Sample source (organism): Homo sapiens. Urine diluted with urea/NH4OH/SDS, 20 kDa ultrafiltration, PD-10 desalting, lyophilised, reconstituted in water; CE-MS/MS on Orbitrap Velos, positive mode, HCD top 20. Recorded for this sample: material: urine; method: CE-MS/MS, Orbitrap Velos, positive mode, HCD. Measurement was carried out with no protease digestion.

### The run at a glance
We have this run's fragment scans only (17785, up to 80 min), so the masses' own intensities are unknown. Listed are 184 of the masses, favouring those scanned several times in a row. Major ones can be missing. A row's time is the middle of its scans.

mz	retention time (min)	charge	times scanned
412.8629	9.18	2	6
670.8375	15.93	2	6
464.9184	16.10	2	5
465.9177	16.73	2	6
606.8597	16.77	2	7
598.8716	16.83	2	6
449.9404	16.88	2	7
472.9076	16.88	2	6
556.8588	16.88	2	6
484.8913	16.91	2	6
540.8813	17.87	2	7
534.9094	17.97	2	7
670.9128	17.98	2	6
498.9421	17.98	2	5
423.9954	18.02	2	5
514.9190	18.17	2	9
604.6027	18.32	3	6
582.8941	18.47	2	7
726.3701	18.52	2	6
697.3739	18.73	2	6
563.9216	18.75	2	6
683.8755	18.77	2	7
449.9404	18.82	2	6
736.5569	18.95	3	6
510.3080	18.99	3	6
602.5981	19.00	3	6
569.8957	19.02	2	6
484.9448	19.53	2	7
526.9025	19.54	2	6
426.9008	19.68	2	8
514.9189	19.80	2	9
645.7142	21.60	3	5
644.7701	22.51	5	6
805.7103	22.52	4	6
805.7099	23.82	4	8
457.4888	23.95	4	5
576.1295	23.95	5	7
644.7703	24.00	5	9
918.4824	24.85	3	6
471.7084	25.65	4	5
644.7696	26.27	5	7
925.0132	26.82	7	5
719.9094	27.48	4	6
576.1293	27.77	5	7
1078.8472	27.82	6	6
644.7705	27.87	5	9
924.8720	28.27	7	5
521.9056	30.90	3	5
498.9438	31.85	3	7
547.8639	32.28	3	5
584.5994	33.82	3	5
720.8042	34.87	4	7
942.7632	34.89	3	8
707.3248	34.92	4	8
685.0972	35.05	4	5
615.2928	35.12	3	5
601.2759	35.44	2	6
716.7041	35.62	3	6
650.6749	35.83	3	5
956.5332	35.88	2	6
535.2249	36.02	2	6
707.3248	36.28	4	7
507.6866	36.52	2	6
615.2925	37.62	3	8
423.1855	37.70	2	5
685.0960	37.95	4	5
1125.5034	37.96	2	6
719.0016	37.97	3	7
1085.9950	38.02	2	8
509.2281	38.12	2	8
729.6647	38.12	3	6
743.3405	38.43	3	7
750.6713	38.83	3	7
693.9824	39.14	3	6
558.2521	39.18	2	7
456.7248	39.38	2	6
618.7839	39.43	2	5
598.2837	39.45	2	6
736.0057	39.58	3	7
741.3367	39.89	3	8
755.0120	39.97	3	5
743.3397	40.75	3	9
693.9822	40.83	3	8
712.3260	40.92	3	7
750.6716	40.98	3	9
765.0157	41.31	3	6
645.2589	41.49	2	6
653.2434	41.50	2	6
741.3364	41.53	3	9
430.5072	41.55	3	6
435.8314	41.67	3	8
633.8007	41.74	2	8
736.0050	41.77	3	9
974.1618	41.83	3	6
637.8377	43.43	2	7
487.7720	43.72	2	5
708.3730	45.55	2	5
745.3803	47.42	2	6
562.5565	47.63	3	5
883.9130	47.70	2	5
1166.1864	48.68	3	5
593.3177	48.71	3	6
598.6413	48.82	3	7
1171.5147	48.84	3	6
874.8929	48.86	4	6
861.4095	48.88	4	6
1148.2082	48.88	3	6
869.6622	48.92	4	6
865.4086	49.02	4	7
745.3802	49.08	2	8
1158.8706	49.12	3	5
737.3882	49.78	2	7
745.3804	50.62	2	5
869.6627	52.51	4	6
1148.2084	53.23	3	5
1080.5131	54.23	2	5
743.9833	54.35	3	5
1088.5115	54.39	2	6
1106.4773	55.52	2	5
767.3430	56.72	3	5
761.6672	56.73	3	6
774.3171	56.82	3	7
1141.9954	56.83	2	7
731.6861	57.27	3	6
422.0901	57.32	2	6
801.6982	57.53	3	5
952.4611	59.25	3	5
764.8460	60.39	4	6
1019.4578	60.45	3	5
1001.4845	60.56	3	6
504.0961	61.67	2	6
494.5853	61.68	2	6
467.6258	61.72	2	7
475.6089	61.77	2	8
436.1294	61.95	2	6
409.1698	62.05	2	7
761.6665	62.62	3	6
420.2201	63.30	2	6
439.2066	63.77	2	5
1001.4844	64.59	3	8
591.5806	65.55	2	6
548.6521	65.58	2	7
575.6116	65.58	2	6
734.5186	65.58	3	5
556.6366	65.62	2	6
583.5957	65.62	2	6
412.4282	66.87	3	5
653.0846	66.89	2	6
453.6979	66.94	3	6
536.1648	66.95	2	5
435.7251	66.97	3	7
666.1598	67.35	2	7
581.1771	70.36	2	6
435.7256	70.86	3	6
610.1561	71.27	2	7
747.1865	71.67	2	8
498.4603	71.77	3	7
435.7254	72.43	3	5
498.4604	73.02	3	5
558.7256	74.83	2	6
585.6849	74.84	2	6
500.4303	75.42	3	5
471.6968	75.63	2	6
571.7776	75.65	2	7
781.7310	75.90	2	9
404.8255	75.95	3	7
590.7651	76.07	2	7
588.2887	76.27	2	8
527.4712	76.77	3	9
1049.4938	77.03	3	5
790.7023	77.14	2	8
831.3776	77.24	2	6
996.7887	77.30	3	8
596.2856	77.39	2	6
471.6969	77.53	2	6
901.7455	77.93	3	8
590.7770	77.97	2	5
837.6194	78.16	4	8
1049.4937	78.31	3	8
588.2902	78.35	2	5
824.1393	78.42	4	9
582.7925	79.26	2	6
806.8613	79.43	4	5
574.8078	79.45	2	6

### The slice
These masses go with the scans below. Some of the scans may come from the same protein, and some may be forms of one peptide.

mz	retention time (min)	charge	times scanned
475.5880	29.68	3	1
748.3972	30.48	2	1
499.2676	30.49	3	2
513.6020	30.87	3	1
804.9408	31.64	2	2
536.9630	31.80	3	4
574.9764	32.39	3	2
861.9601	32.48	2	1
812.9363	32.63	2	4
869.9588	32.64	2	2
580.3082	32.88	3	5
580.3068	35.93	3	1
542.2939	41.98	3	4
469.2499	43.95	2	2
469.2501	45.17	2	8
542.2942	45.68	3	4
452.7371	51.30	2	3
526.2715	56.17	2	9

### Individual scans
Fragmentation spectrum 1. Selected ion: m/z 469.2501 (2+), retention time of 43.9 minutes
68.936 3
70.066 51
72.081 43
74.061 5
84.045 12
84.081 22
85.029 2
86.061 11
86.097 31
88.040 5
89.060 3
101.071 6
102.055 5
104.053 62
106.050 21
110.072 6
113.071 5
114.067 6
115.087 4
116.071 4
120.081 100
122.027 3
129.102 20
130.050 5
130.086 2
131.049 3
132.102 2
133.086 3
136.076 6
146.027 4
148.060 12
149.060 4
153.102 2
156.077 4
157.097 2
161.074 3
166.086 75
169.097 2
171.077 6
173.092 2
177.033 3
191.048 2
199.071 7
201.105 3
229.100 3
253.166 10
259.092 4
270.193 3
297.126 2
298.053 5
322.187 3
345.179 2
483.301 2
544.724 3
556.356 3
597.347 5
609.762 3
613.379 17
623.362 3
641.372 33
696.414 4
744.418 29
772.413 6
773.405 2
Assignments: y1 (166.086) | y2 (297.126) | b2 (270.193) | b5 (483.301) | b7 (641.372) | b8 (772.413) | b2-NH3 (253.166) | b7-H2O (623.362) | a7 (613.379) | a8 (744.418) | int. VG-CO (129.102) | int. VG (157.097) | immonium V (72.081) | immonium T (74.061) | immonium L/I (86.097) | immonium M (104.053) | immonium F (120.081)
Best match: IRVGGTGMF (70%)
Source protein: Uromodulin (UMOD, P07911), if the peptide is right

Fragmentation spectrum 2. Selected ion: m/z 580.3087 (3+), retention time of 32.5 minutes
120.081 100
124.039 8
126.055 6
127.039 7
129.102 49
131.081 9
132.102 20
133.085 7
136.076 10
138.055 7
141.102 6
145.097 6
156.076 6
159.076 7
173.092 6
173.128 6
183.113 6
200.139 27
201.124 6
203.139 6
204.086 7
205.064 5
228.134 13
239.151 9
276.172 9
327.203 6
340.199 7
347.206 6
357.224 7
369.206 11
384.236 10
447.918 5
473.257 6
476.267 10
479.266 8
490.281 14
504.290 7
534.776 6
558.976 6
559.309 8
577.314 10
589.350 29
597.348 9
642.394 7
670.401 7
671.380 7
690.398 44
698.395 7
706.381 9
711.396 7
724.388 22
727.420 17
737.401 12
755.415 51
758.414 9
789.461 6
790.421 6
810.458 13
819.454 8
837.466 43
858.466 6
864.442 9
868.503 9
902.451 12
Assignments: y1 (132.102) | y2 (203.139) | y4 (490.281) | y5 (589.350) | y6 (690.398) | y7 (837.466) | b2 (228.134) | b3 (384.236) | b6 (597.348) | b7 (698.395) | b8 (755.415) | b9 (902.451) | y4-NH3 (473.257) | y7-H2O (819.454) | b8-H2O (737.401) | b8-H2O++ (369.206) | a2 (200.139) | a7 (670.401) | a8 (727.420) | p-CH4SO+++ (558.976) | int. GT-CO (131.081) | int. GT (159.076) | int. TV-CO (173.128) | int. TV-H2O (183.113) | int. TV (201.124) | int. GM(ox) (205.064) | int. TVR (357.224) | int. FTVR (504.290) | immonium F (120.081) | p-CH4SO+++ iso1 (559.309)
Best match: NIRVGGTGM(ox)FTVRMAL (99%)
Source protein: Uromodulin (UMOD, P07911)

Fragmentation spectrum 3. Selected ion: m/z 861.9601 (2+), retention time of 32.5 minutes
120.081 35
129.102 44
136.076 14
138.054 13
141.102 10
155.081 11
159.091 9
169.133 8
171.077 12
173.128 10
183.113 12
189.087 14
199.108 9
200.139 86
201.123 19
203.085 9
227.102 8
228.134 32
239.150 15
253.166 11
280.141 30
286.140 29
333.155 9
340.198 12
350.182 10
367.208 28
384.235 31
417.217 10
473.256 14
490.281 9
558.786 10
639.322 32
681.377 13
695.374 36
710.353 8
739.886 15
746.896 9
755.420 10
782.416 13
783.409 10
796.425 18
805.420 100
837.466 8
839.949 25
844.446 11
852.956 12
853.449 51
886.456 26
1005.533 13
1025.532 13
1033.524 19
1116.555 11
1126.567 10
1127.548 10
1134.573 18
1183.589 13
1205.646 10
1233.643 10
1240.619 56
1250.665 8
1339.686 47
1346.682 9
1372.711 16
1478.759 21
Against scan 2, the neutral mass is about 16.00 Da lighter. Shared peaks include that scan's b2, b3, b8, y4 and y7. Moved by the same mass: scan 2's b9 to 886.456.
Assignments: y4 (490.281) | y7 (837.466) | y9 (1025.532) | y10 (1126.567) | y11 (1183.589) | y12 (1240.619) | y13 (1339.686) | b2 (228.134) | b3 (384.235) | b8 (755.420) | b9 (886.456) | b10 (1033.524) | b11 (1134.573) | b12 (1233.643) | b13++ (695.374) | y4-NH3 (473.256) | y14-NH3 (1478.759) | y14-NH3++ (739.886) | b3-NH3 (367.208) | b11-H2O (1116.555) | b11-H2O++ (558.786) | b13-NH3 (1372.711) | a2 (200.139) | a10 (1005.533) | a12 (1205.646) | p-H2O++ (852.956) | p-NH3++ (853.449) | int. TV-CO (173.128) | int. TV-H2O (183.113) | int. TV (201.123) | int. MA (203.085) | immonium F (120.081)
Best match: NIRVGGTGMFTVRMAL (99%)
Source protein: Uromodulin (UMOD, P07911)

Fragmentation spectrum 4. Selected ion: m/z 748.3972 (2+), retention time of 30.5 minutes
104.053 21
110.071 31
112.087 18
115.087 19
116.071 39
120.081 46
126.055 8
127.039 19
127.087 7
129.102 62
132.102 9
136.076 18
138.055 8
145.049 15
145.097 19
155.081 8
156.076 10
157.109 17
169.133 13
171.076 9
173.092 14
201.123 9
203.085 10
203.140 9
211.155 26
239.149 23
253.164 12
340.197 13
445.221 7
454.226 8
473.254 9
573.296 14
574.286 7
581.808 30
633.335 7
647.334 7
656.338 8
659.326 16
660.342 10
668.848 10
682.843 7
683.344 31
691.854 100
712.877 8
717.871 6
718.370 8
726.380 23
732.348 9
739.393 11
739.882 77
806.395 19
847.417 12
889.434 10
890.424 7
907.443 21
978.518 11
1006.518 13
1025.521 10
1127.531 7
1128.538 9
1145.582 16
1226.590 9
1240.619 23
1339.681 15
Relative to scan 3, this peptide measures about 227.13 Da lighter. Shared peaks include scan 3's y9, y12 and y13. Moved by the same mass, divided by the ion's charge: that scan's b9 to 659.326 (b7 here), b10 to 806.395 (b8 here), b11 to 907.443 (b9 here), b12 to 1006.518 (b10 here), b13++ to 581.808 (b11++ here).
Assignments: y1 (132.102) | y2 (203.140) | y9 (1025.521) | y12 (1240.619) | y13 (1339.681) | b7 (659.326) | b8 (806.395) | b9 (907.443) | b9++ (454.226) | b10 (1006.518) | b11++ (581.808) | b12++ (647.334) | b13++ (682.843) | y4-NH3 (473.254) | b2-NH3 (239.149) | b9-H2O (889.434) | b9-NH3 (890.424) | b9-H2O++ (445.221) | b11-NH3 (1145.582) | b11-NH3++ (573.296) | a10 (978.518) | p-H2O++ (739.393) | p-NH3++ (739.882) | immonium M (104.053) | immonium R-NH3 (112.087) | immonium F (120.081)
Best match: RVGGTGMFTVRMAL (99%)
Source protein: Uromodulin (UMOD, P07911)

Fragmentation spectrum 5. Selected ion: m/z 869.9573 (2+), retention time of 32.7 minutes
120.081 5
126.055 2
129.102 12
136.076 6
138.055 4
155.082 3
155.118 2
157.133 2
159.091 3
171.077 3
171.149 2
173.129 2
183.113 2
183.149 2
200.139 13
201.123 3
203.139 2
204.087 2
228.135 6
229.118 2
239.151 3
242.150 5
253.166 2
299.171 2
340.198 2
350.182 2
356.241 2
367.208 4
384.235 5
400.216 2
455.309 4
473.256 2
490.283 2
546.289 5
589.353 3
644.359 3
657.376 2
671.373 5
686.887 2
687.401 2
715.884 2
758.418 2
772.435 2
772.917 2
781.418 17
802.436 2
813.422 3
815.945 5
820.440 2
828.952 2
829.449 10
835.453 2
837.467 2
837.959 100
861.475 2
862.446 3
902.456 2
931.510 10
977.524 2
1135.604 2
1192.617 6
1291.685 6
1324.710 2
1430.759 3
The same neutral mass as scan 2, at another charge and at about the same time. The peaks in common include scan 2's b2, b3, b9, y2, y4, y5 and y7.
Assignments: y2 (203.139) | y4 (490.283) | y5 (589.353) | y7 (837.467) | b2 (228.135) | b3 (384.235) | b9 (902.456) | y4-NH3 (473.256) | y7-NH3 (820.440) | y9-CH4SO (977.524) | y12-CH4SO (1192.617) | y13-CH4SO (1291.685) | b3-NH3 (367.208) | a2 (200.139) | a3 (356.241) | p-CH4SO++ (837.959) | immonium F (120.081)
Best match: NIRVGGTGM(ox)FTVRMAL (90%)
Source protein: Uromodulin (UMOD, P07911)

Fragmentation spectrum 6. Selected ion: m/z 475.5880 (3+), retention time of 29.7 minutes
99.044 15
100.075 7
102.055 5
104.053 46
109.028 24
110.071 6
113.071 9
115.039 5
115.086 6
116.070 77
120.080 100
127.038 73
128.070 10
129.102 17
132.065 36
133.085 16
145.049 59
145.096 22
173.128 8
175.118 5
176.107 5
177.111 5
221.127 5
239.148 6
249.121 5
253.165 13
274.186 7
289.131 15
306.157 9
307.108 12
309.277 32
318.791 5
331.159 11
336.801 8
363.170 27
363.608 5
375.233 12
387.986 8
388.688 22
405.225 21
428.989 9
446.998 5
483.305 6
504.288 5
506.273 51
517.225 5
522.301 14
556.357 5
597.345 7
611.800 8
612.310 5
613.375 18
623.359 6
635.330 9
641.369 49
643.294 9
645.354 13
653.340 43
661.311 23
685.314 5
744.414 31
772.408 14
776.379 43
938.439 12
Assignments: y2 (306.157) | y3 (405.225) | y4 (506.273) | y5 (653.340) | b5 (483.305) | b7 (641.369) | b8 (772.408) | y2-NH3 (289.131) | y5-H2O (635.330) | b2-NH3 (253.165) | b7-H2O (623.359) | a7 (613.375) | a8 (744.414) | int. FTVR (504.288) | immonium M (104.053) | immonium F (120.080)
Best match: IRVGGTGMFTVRM (99%)
Source protein: Uromodulin (UMOD, P07911)

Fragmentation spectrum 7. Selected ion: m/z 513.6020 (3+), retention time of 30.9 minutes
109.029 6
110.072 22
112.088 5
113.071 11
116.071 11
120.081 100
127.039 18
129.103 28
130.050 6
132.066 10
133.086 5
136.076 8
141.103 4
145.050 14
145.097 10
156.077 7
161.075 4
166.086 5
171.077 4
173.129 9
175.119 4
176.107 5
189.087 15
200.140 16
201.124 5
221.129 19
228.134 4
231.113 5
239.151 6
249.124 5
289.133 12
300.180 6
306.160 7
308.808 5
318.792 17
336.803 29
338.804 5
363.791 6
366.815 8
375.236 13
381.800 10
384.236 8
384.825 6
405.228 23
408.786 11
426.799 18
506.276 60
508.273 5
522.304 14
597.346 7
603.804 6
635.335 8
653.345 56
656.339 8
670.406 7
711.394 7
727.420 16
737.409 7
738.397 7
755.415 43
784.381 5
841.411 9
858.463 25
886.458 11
Compared with scan 6, this peptide measures about 114.04 Da heavier. Shared peaks include that scan's y2, y3, y4 and y5. Moved by the same mass: that scan's b5 to 597.346 (b6 here), b7 to 755.415 (b8 here), b8 to 886.458 (b9 here).
Assignments: y2 (306.160) | y3 (405.228) | y4 (506.276) | y5 (653.345) | y6 (784.381) | y7 (841.411) | y12++ (656.339) | b2 (228.134) | b3 (384.236) | b6 (597.346) | b8 (755.415) | b9 (886.458) | y2-NH3 (289.133) | y5-H2O (635.335) | b8-H2O (737.409) | b8-NH3 (738.397) | a2 (200.140) | a8 (727.420) | a9 (858.463) | int. TV-CO (173.129) | int. TV (201.124) | int. FT-CO (221.129) | int. FT-H2O (231.113) | int. FT (249.124) | immonium R-NH3 (112.088) | immonium F (120.081)
Best match: NIRVGGTGMFTVRM (99%)
Source protein: Uromodulin (UMOD, P07911)

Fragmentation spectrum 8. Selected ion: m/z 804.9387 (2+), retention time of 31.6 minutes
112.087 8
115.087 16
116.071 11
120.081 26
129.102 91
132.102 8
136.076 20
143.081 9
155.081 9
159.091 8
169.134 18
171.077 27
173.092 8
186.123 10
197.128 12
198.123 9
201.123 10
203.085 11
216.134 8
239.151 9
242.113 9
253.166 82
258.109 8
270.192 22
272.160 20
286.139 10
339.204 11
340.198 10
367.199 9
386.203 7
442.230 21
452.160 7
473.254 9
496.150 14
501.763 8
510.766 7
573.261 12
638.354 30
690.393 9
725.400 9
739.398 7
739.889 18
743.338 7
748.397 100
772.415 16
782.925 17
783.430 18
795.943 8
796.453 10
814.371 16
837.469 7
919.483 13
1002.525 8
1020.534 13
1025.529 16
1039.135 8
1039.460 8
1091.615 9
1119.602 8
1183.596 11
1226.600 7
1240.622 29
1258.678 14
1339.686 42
Against scan 4, the neutral mass is about 113.08 Da heavier. Shared peaks include scan 4's y1, y9, y12 and y13. Moved by the same mass, divided by the ion's charge: that scan's b7 to 772.415 (b8 here), b8 to 919.483 (b9 here), b9 to 1020.534 (b10 here), b9++ to 510.766 (b10++ here), b10 to 1119.602 (b11 here).
Assignments: y1 (132.102) | y6 (690.393) | y7 (837.469) | y9 (1025.529) | y11 (1183.596) | y12 (1240.622) | y13 (1339.686) | y14++ (748.397) | b2 (270.192) | b8 (772.415) | b9 (919.483) | b10 (1020.534) | b10++ (510.766) | b11 (1119.602) | b12++ (638.354) | b14++ (739.398) | y4-NH3 (473.254) | y14-NH3++ (739.889) | b2-NH3 (253.166) | b10-H2O (1002.525) | b10-H2O++ (501.763) | b12-NH3 (1258.678) | p-H2O++ (795.943) | int. TV (201.123) | int. MA (203.085) | immonium R-NH3 (112.087) | immonium F (120.081)
Best match: IRVGGTGMFTVRMAL (99%)
Source protein: Uromodulin (UMOD, P07911)

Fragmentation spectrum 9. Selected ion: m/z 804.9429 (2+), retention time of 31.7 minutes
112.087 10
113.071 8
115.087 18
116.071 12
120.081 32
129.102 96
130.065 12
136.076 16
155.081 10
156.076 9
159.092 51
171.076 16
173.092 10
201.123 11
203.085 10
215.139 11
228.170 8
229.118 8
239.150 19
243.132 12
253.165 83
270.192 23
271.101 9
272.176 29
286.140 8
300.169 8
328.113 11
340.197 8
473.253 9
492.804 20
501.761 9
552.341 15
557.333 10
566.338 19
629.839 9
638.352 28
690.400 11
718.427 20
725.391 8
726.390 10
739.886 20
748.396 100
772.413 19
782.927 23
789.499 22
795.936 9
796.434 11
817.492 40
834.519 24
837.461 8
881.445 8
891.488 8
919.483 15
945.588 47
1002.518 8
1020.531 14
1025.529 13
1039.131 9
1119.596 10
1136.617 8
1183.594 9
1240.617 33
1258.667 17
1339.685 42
The same precursor as scan 8 and at about the same time. The peaks in common include that scan's b12++, y6, y7, y9, y11, y12, y13 and y14++.
Assignments: y6 (690.400) | y7 (837.461) | y9 (1025.529) | y11 (1183.594) | y12 (1240.617) | y13 (1339.685) | y14++ (748.396) | b2 (270.192) | b8 (772.413) | b9 (919.483) | b10 (1020.531) | b11 (1119.596) | b12++ (638.352) | y4-NH3 (473.253) | y14-NH3++ (739.886) | b2-NH3 (253.165) | b6-H2O (566.338) | b10-H2O (1002.518) | b10-H2O++ (501.761) | b12-NH3 (1258.667) | b12-NH3++ (629.839) | a9 (891.488) | p-H2O++ (795.936) | p-NH3++ (796.434) | int. TV (201.123) | int. MA (203.085) | immonium R-NH3 (112.087) | immonium F (120.081)
Best match: IRVGGTGMFTVRMAL (99%)
Source protein: Uromodulin (UMOD, P07911)

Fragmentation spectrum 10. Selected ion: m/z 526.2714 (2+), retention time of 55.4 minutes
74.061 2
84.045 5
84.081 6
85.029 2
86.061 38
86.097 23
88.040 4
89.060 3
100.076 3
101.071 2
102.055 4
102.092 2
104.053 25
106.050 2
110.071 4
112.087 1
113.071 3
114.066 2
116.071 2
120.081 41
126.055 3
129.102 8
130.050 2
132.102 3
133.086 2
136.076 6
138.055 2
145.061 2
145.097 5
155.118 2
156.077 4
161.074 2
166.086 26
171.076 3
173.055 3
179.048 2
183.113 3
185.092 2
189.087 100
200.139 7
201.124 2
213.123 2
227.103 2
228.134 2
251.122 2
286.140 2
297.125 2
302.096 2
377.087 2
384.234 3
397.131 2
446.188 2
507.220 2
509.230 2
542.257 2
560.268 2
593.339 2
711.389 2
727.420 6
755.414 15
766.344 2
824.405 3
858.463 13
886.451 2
Assignments: y1 (166.086) | y2 (297.125) | y8 (824.405) | b2 (228.134) | b3 (384.234) | b8 (755.414) | b9 (886.451) | a2 (200.139) | a8 (727.420) | a9 (858.463) | immonium T (74.061) | immonium L/I (86.097) | immonium M (104.053) | immonium R-NH3 (112.087) | immonium F (120.081)
Best match: NIRVGGTGMF (45%)
Source protein: Uromodulin (UMOD, P07911), if the peptide is right

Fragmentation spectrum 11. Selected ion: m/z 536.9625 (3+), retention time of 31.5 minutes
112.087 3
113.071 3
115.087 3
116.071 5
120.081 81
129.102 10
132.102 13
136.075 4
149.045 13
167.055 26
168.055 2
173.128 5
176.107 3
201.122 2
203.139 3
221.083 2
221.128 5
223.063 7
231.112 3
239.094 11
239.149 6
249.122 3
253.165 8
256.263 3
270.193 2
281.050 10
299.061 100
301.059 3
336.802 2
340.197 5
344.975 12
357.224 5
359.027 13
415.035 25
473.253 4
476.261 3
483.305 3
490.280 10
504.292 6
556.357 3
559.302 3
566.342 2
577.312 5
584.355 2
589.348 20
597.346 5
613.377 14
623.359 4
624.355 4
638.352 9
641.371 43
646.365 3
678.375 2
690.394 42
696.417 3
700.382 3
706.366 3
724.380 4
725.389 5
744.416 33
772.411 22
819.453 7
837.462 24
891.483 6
Same neutral mass as scan 8, in a different charge state and at about the same time. Recurring here: scan 8's b2, b8, b12++, y1, y6 and y7.
Assignments: y1 (132.102) | y2 (203.139) | y4 (490.280) | y5 (589.348) | y6 (690.394) | y7 (837.462) | b2 (270.193) | b5 (483.305) | b6 (584.355) | b7 (641.371) | b8 (772.411) | b12++ (638.352) | y4-NH3 (473.253) | y7-H2O (819.453) | b2-NH3 (253.165) | b6-H2O (566.342) | b7-H2O (623.359) | a6 (556.357) | a7 (613.377) | a8 (744.416) | int. TV-CO (173.128) | int. TV (201.122) | int. FT-CO (221.128) | int. FT-H2O (231.112) | int. FT (249.122) | int. TVR (357.224) | int. FTVR (504.292) | immonium R-NH3 (112.087) | immonium F (120.081)
Best match: IRVGGTGMFTVRMAL (99%)
Source protein: Uromodulin (UMOD, P07911)

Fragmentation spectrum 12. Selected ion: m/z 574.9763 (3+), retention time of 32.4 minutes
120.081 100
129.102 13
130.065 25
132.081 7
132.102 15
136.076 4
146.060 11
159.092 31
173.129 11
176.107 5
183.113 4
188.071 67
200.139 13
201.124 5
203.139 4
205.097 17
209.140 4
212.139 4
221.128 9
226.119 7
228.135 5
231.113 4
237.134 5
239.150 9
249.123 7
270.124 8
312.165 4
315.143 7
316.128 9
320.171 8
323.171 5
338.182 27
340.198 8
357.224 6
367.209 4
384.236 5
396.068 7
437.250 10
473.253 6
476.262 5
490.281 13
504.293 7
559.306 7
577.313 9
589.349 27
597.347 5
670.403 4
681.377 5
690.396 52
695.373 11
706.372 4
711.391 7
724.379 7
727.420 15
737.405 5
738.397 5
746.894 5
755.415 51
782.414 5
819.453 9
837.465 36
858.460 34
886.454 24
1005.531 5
Same neutral mass as scan 3, in a different charge state and at about the same time. The peaks in common include scan 3's b2, b3, b8, b9, b13++, y4 and y7.
Assignments: y1 (132.102) | y2 (203.139) | y4 (490.281) | y5 (589.349) | y6 (690.396) | y7 (837.465) | b2 (228.135) | b3 (384.236) | b6 (597.347) | b8 (755.415) | b9 (886.454) | b13++ (695.373) | y4-NH3 (473.253) | y7-H2O (819.453) | b3-NH3 (367.209) | b8-H2O (737.405) | a2 (200.139) | a8 (727.420) | a9 (858.460) | int. TV-CO (173.129) | int. TV-H2O (183.113) | int. TV (201.124) | int. FT-CO (221.128) | int. FT-H2O (231.113) | int. FT (249.123) | int. TVR (357.224) | int. FTVR (504.293) | immonium F (120.081)
Best match: NIRVGGTGMFTVRMAL (99%)
Source protein: Uromodulin (UMOD, P07911)

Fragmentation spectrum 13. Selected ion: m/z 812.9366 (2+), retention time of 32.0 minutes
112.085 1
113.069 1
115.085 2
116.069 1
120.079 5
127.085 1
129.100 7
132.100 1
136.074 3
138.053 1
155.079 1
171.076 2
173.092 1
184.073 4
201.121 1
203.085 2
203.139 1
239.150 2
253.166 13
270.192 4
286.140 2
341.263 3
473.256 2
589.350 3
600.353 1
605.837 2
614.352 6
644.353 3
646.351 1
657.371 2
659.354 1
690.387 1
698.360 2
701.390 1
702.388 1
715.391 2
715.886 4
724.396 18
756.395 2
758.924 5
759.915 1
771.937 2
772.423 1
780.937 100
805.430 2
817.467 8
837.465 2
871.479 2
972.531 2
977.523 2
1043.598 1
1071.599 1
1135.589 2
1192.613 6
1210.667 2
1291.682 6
Against scan 9, the neutral mass is about 15.99 Da heavier. The peaks in common include scan 9's b2, y6 and y7. Shifted by that mass, divided by the ion's charge: that scan's b11 to 1135.589, b12++ to 646.351, y14++ to 756.395.
Assignments: y1 (132.100) | y2 (203.139) | y5 (589.350) | y6 (690.387) | y7 (837.465) | y14++ (756.395) | b2 (270.192) | b11 (1135.589) | b12 (1291.682) | b12++ (646.351) | y4-NH3 (473.256) | y9-CH4SO (977.523) | y12-CH4SO (1192.613) | y14-CH4SO++ (724.396) | b2-NH3 (253.166) | b9-CH4SO (871.479) | b10-CH4SO (972.531) | b11-CH4SO (1071.599) | a3 (341.263) | p-CH4SO++ (780.937) | immonium F (120.079)
Best match: IRVGGTGM(ox)FTVRMAL (99%)
Source protein: Uromodulin (UMOD, P07911)

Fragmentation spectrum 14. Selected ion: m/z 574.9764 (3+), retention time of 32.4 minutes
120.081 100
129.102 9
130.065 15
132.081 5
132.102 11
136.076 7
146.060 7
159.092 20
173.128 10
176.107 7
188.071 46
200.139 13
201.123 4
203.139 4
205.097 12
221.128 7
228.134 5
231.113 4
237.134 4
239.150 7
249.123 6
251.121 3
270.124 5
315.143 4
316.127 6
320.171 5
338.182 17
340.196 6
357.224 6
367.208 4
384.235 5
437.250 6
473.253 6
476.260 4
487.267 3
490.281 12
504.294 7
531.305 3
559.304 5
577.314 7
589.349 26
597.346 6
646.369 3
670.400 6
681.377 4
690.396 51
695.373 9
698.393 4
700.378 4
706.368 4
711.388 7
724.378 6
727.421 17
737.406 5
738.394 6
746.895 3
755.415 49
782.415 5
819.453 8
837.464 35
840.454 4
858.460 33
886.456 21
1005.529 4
The same precursor as scan 12 and at about the same time. Shared peaks include that scan's b9, b13++, y1, y2, y4, y5, y6 and y7.
Assignments: y1 (132.102) | y2 (203.139) | y4 (490.281) | y5 (589.349) | y6 (690.396) | y7 (837.464) | b2 (228.134) | b3 (384.235) | b6 (597.346) | b7 (698.393) | b8 (755.415) | b9 (886.456) | b13++ (695.373) | y4-NH3 (473.253) | y7-H2O (819.453) | b3-NH3 (367.208) | b8-H2O (737.406) | b8-NH3 (738.394) | a2 (200.139) | a7 (670.400) | a8 (727.421) | a9 (858.460) | int. TV-CO (173.128) | int. TV (201.123) | int. FT-CO (221.128) | int. FT-H2O (231.113) | int. FT (249.123) | int. TVR (357.224) | int. FTVR (504.294) | immonium F (120.081)
Best match: NIRVGGTGMFTVRMAL (99%)
Source protein: Uromodulin (UMOD, P07911)

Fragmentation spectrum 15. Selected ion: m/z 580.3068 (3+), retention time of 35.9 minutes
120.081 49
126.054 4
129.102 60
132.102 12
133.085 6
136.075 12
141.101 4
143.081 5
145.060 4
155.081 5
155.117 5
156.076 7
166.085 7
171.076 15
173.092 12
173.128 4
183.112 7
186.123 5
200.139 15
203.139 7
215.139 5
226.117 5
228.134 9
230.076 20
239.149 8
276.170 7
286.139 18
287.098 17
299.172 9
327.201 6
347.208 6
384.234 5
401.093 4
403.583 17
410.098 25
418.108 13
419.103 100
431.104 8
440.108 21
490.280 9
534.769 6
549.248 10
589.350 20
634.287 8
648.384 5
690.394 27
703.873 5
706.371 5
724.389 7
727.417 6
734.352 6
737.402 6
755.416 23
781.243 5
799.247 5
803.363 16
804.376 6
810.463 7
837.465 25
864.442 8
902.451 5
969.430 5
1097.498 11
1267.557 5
The same neutral mass as scan 5, in a different charge state, but 3 min later. Shared peaks include scan 5's b2, b3, b9, y2, y4, y5 and y7.
Assignments: y1 (132.102) | y2 (203.139) | y4 (490.280) | y5 (589.350) | y6 (690.394) | y7 (837.465) | b2 (228.134) | b3 (384.234) | b8 (755.416) | b9 (902.451) | b8-H2O (737.402) | a2 (200.139) | a8 (727.417) | immonium F (120.081)
Best match: NIRVGGTGM(ox)FTVRMAL (99%)
Source protein: Uromodulin (UMOD, P07911)

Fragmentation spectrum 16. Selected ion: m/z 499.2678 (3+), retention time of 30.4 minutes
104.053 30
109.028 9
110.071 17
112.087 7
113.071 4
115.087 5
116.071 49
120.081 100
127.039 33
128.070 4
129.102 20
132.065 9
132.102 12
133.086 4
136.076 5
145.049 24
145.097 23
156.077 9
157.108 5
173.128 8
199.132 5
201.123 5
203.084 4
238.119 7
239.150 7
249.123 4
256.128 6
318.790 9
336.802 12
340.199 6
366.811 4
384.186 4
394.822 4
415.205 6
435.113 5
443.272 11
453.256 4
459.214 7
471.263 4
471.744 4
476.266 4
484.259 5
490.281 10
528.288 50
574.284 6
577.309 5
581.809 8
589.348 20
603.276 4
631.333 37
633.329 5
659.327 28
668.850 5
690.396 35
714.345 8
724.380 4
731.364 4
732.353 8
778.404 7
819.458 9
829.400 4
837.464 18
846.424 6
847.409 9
The same neutral mass as scan 4, at another charge and at about the same time. The peaks in common include scan 4's b7, b11++ and y1.
Assignments: y1 (132.102) | y4 (490.281) | y5 (589.348) | y6 (690.396) | y7 (837.464) | b5 (471.263) | b6 (528.288) | b7 (659.327) | b11++ (581.809) | y7-H2O (819.458) | b2-NH3 (239.150) | b2-NH3++ (120.081) | b5-H2O (453.256) | a5 (443.272) | a7 (631.333) | int. TV-CO (173.128) | int. TV (201.123) | int. MA (203.084) | int. FT (249.123) | immonium M (104.053) | immonium R-NH3 (112.087)
Best match: RVGGTGMFTVRMAL (99%)
Source protein: Uromodulin (UMOD, P07911)

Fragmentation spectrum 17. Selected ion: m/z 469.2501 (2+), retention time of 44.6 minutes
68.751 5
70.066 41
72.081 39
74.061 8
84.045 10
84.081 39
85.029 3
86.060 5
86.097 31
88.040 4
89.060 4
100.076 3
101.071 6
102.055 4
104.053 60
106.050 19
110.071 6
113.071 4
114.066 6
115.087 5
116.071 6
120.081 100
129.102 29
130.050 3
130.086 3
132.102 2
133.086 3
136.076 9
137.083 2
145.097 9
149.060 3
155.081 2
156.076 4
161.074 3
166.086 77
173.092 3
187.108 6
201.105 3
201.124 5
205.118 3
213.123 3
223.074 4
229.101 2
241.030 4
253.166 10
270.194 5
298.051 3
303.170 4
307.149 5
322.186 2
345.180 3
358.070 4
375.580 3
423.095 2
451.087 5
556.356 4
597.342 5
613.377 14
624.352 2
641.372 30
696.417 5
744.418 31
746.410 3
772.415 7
Assignments: y1 (166.086) | b2 (270.194) | b7 (641.372) | b8 (772.415) | b2-NH3 (253.166) | b7-NH3 (624.352) | a7 (613.377) | a8 (744.418) | immonium V (72.081) | immonium T (74.061) | immonium L/I (86.097) | immonium M (104.053) | immonium F (120.081)
Best match: IRVGGTGMF (30%)
Source protein: Uromodulin (UMOD, P07911), if the peptide is right

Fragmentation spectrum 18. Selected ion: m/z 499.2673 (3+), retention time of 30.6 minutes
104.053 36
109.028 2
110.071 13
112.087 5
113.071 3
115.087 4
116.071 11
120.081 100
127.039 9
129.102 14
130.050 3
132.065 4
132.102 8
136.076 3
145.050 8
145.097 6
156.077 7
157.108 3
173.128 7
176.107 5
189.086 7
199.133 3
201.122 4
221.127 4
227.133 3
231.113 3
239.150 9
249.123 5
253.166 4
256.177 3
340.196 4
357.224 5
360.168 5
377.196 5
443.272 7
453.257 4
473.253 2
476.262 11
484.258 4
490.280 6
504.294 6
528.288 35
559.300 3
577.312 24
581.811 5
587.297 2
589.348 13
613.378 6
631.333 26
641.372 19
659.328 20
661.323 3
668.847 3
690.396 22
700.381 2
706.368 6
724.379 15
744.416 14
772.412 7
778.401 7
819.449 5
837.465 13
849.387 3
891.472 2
Same neutral mass as scan 4, at another charge and at about the same time. The peaks in common include scan 4's b7, b11++ and y1.
Assignments: y1 (132.102) | y4 (490.280) | y5 (589.348) | y6 (690.396) | y7 (837.465) | b2 (256.177) | b6 (528.288) | b7 (659.328) | b11++ (581.811) | y4-NH3 (473.253) | y7-H2O (819.449) | b2-NH3 (239.150) | b2-NH3++ (120.081) | b5-H2O (453.257) | b5-H2O++ (227.133) | a7 (631.333) | int. TV-CO (173.128) | int. TV (201.122) | int. FT-CO (221.127) | int. FT-H2O (231.113) | int. FT (249.123) | int. TVR (357.224) | int. FTVR (504.294) | immonium M (104.053) | immonium R-NH3 (112.087)
Best match: RVGGTGMFTVRMAL (99%)
Source protein: Uromodulin (UMOD, P07911)

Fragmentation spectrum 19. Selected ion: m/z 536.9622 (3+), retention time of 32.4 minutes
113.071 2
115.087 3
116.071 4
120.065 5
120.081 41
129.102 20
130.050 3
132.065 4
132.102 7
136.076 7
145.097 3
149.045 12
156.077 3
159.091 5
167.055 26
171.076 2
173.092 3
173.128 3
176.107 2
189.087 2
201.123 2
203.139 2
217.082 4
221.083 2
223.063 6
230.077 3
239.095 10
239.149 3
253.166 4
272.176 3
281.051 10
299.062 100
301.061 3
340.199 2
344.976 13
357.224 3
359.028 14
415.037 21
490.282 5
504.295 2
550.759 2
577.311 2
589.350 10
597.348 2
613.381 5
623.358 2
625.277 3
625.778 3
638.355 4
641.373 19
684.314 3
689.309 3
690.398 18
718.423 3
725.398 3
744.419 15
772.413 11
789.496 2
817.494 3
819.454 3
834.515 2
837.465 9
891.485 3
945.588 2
Same precursor as scan 11. Recurring here: that scan's b8, b12++, y1, y2, y4, y5, y6 and y7.
Assignments: y1 (132.102) | y2 (203.139) | y4 (490.282) | y5 (589.350) | y6 (690.398) | y7 (837.465) | b7 (641.373) | b8 (772.413) | b12++ (638.355) | y7-H2O (819.454) | b2-NH3 (253.166) | b7-H2O (623.358) | a7 (613.381) | a8 (744.419) | int. TVR (357.224) | int. FTVR (504.295) | immonium F (120.081)
Best match: IRVGGTGMFTVRMAL (99%)
Source protein: Uromodulin (UMOD, P07911)

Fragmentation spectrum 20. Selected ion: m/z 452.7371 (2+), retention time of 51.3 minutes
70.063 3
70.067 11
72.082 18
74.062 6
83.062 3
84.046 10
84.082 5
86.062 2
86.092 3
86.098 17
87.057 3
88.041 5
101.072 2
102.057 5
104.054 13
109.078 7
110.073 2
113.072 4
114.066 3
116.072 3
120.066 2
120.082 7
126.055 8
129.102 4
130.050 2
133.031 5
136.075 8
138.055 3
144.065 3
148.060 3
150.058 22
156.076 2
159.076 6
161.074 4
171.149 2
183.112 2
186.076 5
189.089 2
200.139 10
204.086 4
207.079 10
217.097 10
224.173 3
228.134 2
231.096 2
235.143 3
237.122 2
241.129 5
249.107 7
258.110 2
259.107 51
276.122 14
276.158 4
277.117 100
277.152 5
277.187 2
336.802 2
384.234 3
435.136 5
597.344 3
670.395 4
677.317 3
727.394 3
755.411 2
Compared with scan 7, this peptide measures about 634.32 Da lighter. Shared peaks include that scan's b2, b3, b6 and b8. Shifted by that mass: scan 7's y6 to 150.058 (y1 here).
Assignments: y1 (150.058) | y2 (207.079) | b2 (228.134) | b3 (384.234) | b6 (597.344) | b8 (755.411) | a1 (87.057) | a2 (200.139) | immonium V (72.082) | immonium L/I (86.098) | immonium M (104.054)
Best match: NIRVGGTGM (65%)
Source protein: Uromodulin (UMOD, P07911), if the peptide is right

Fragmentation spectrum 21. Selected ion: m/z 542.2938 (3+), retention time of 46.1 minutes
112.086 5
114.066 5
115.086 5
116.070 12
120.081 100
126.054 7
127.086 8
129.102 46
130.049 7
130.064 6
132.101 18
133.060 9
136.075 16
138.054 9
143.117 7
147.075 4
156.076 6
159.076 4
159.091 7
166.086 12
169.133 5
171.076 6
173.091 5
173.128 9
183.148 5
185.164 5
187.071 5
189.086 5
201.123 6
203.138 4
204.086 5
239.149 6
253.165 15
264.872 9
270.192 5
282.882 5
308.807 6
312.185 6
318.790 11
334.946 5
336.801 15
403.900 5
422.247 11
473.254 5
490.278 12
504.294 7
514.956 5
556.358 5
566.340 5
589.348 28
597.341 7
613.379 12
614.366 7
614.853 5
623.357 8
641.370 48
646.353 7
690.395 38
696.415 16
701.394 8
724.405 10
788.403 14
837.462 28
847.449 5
Same neutral mass as scan 13, in a different charge state, but 14 min later. Recurring here: scan 13's b2, b12++, y1, y2, y5, y6 and y7.
Assignments: y1 (132.101) | y2 (203.138) | y4 (490.278) | y5 (589.348) | y6 (690.395) | y7 (837.462) | b2 (270.192) | b7 (641.370) | b8 (788.403) | b12++ (646.353) | y4-NH3 (473.254) | b2-NH3 (253.165) | b2-NH3++ (127.086) | b6-H2O (566.340) | b7-H2O (623.357) | b7-H2O++ (312.185) | b8-CH4SO (724.405) | a7 (613.379) | int. GT (159.076) | int. TV-CO (173.128) | int. TV (201.123) | int. FTVR (504.294) | immonium R-NH3 (112.086) | immonium F (120.081)
Best match: IRVGGTGM(ox)FTVRMAL (99%)
Source protein: Uromodulin (UMOD, P07911)

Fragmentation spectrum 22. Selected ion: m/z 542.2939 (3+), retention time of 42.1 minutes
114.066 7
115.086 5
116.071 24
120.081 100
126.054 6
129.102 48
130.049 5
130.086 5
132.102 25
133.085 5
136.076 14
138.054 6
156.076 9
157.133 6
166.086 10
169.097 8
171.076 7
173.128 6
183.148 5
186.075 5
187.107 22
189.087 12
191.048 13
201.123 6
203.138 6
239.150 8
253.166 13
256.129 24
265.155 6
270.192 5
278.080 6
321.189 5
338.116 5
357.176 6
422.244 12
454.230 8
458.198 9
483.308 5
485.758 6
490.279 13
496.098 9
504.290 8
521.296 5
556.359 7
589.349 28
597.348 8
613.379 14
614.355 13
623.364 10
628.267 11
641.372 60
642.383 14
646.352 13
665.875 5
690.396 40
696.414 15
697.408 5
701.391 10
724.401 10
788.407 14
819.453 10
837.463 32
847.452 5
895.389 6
Same precursor as scan 21, but 4 min earlier. Recurring here: scan 21's b8, b12++, y1, y2, y4, y5, y6 and y7.
Assignments: y1 (132.102) | y2 (203.138) | y4 (490.279) | y5 (589.349) | y6 (690.396) | y7 (837.463) | b2 (270.192) | b5 (483.308) | b7 (641.372) | b7++ (321.189) | b8 (788.407) | b12++ (646.352) | y7-H2O (819.453) | b2-NH3 (253.166) | b7-H2O (623.364) | a7 (613.379) | int. TV-CO (173.128) | int. TV (201.123) | int. FTVR (504.290) | immonium F (120.081)
Best match: IRVGGTGM(ox)FTVRMAL (99%)
Source protein: Uromodulin (UMOD, P07911)

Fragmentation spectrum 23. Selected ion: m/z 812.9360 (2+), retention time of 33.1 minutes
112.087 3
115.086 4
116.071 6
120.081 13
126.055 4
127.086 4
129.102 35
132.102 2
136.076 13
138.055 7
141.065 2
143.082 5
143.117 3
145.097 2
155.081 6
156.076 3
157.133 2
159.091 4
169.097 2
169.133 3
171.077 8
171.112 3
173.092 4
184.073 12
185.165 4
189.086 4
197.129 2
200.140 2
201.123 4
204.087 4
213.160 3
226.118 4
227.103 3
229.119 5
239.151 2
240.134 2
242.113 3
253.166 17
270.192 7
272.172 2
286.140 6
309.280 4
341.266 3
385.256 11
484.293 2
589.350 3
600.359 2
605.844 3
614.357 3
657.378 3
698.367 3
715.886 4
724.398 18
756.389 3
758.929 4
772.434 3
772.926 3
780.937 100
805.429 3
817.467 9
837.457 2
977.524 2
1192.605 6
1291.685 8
The same precursor as scan 13. Recurring here: that scan's b2, b12, y1, y5, y7 and y14++.
Assignments: y1 (132.102) | y5 (589.350) | y7 (837.457) | y14++ (756.389) | b2 (270.192) | b12 (1291.685) | y9-CH4SO (977.524) | y12-CH4SO (1192.605) | b2-NH3 (253.166) | a3 (341.266) | p-CH4SO++ (780.937) | immonium R-NH3 (112.087) | immonium F (120.081)
Best match: IRVGGTGM(ox)FTVRMAL (90%)
Source protein: Uromodulin (UMOD, P07911)

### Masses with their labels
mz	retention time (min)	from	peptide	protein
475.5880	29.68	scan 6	IRVGGTGMFTVRM	UMOD
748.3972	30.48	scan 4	RVGGTGMFTVRMAL	UMOD
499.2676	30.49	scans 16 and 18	RVGGTGMFTVRMAL	UMOD
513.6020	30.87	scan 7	NIRVGGTGMFTVRM	UMOD
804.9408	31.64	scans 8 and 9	IRVGGTGMFTVRMAL	UMOD
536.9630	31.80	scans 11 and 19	IRVGGTGMFTVRMAL	UMOD
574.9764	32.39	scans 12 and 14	NIRVGGTGMFTVRMAL	UMOD
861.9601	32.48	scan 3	NIRVGGTGMFTVRMAL	UMOD
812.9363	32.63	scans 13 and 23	IRVGGTGM(ox)FTVRMAL	UMOD
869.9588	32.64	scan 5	NIRVGGTGM(ox)FTVRMAL	UMOD
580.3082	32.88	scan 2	NIRVGGTGM(ox)FTVRMAL	UMOD
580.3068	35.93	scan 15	NIRVGGTGM(ox)FTVRMAL	UMOD
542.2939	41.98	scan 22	IRVGGTGM(ox)FTVRMAL	UMOD
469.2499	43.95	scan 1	IRVGGTGMF (uncertain)	UMOD, if the peptide is right
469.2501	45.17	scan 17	IRVGGTGMF (only a guess)	UMOD, if the peptide is right
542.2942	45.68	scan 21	IRVGGTGM(ox)FTVRMAL	UMOD
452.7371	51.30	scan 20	NIRVGGTGM (uncertain)	UMOD, if the peptide is right
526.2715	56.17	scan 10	NIRVGGTGMF (only a guess)	UMOD, if the peptide is right

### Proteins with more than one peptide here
- Scans 2, 3, 4, 5, 6, 7, 8, 9, 11, 12, 13, 14, 15, 16, 18, 19, 21, 22 and 23: 5 peptides of Uromodulin (UMOD, P07911). These scans cover residues 447-462 of its 640 residues. Scans 1, 10, 17 and 20 may belong here too.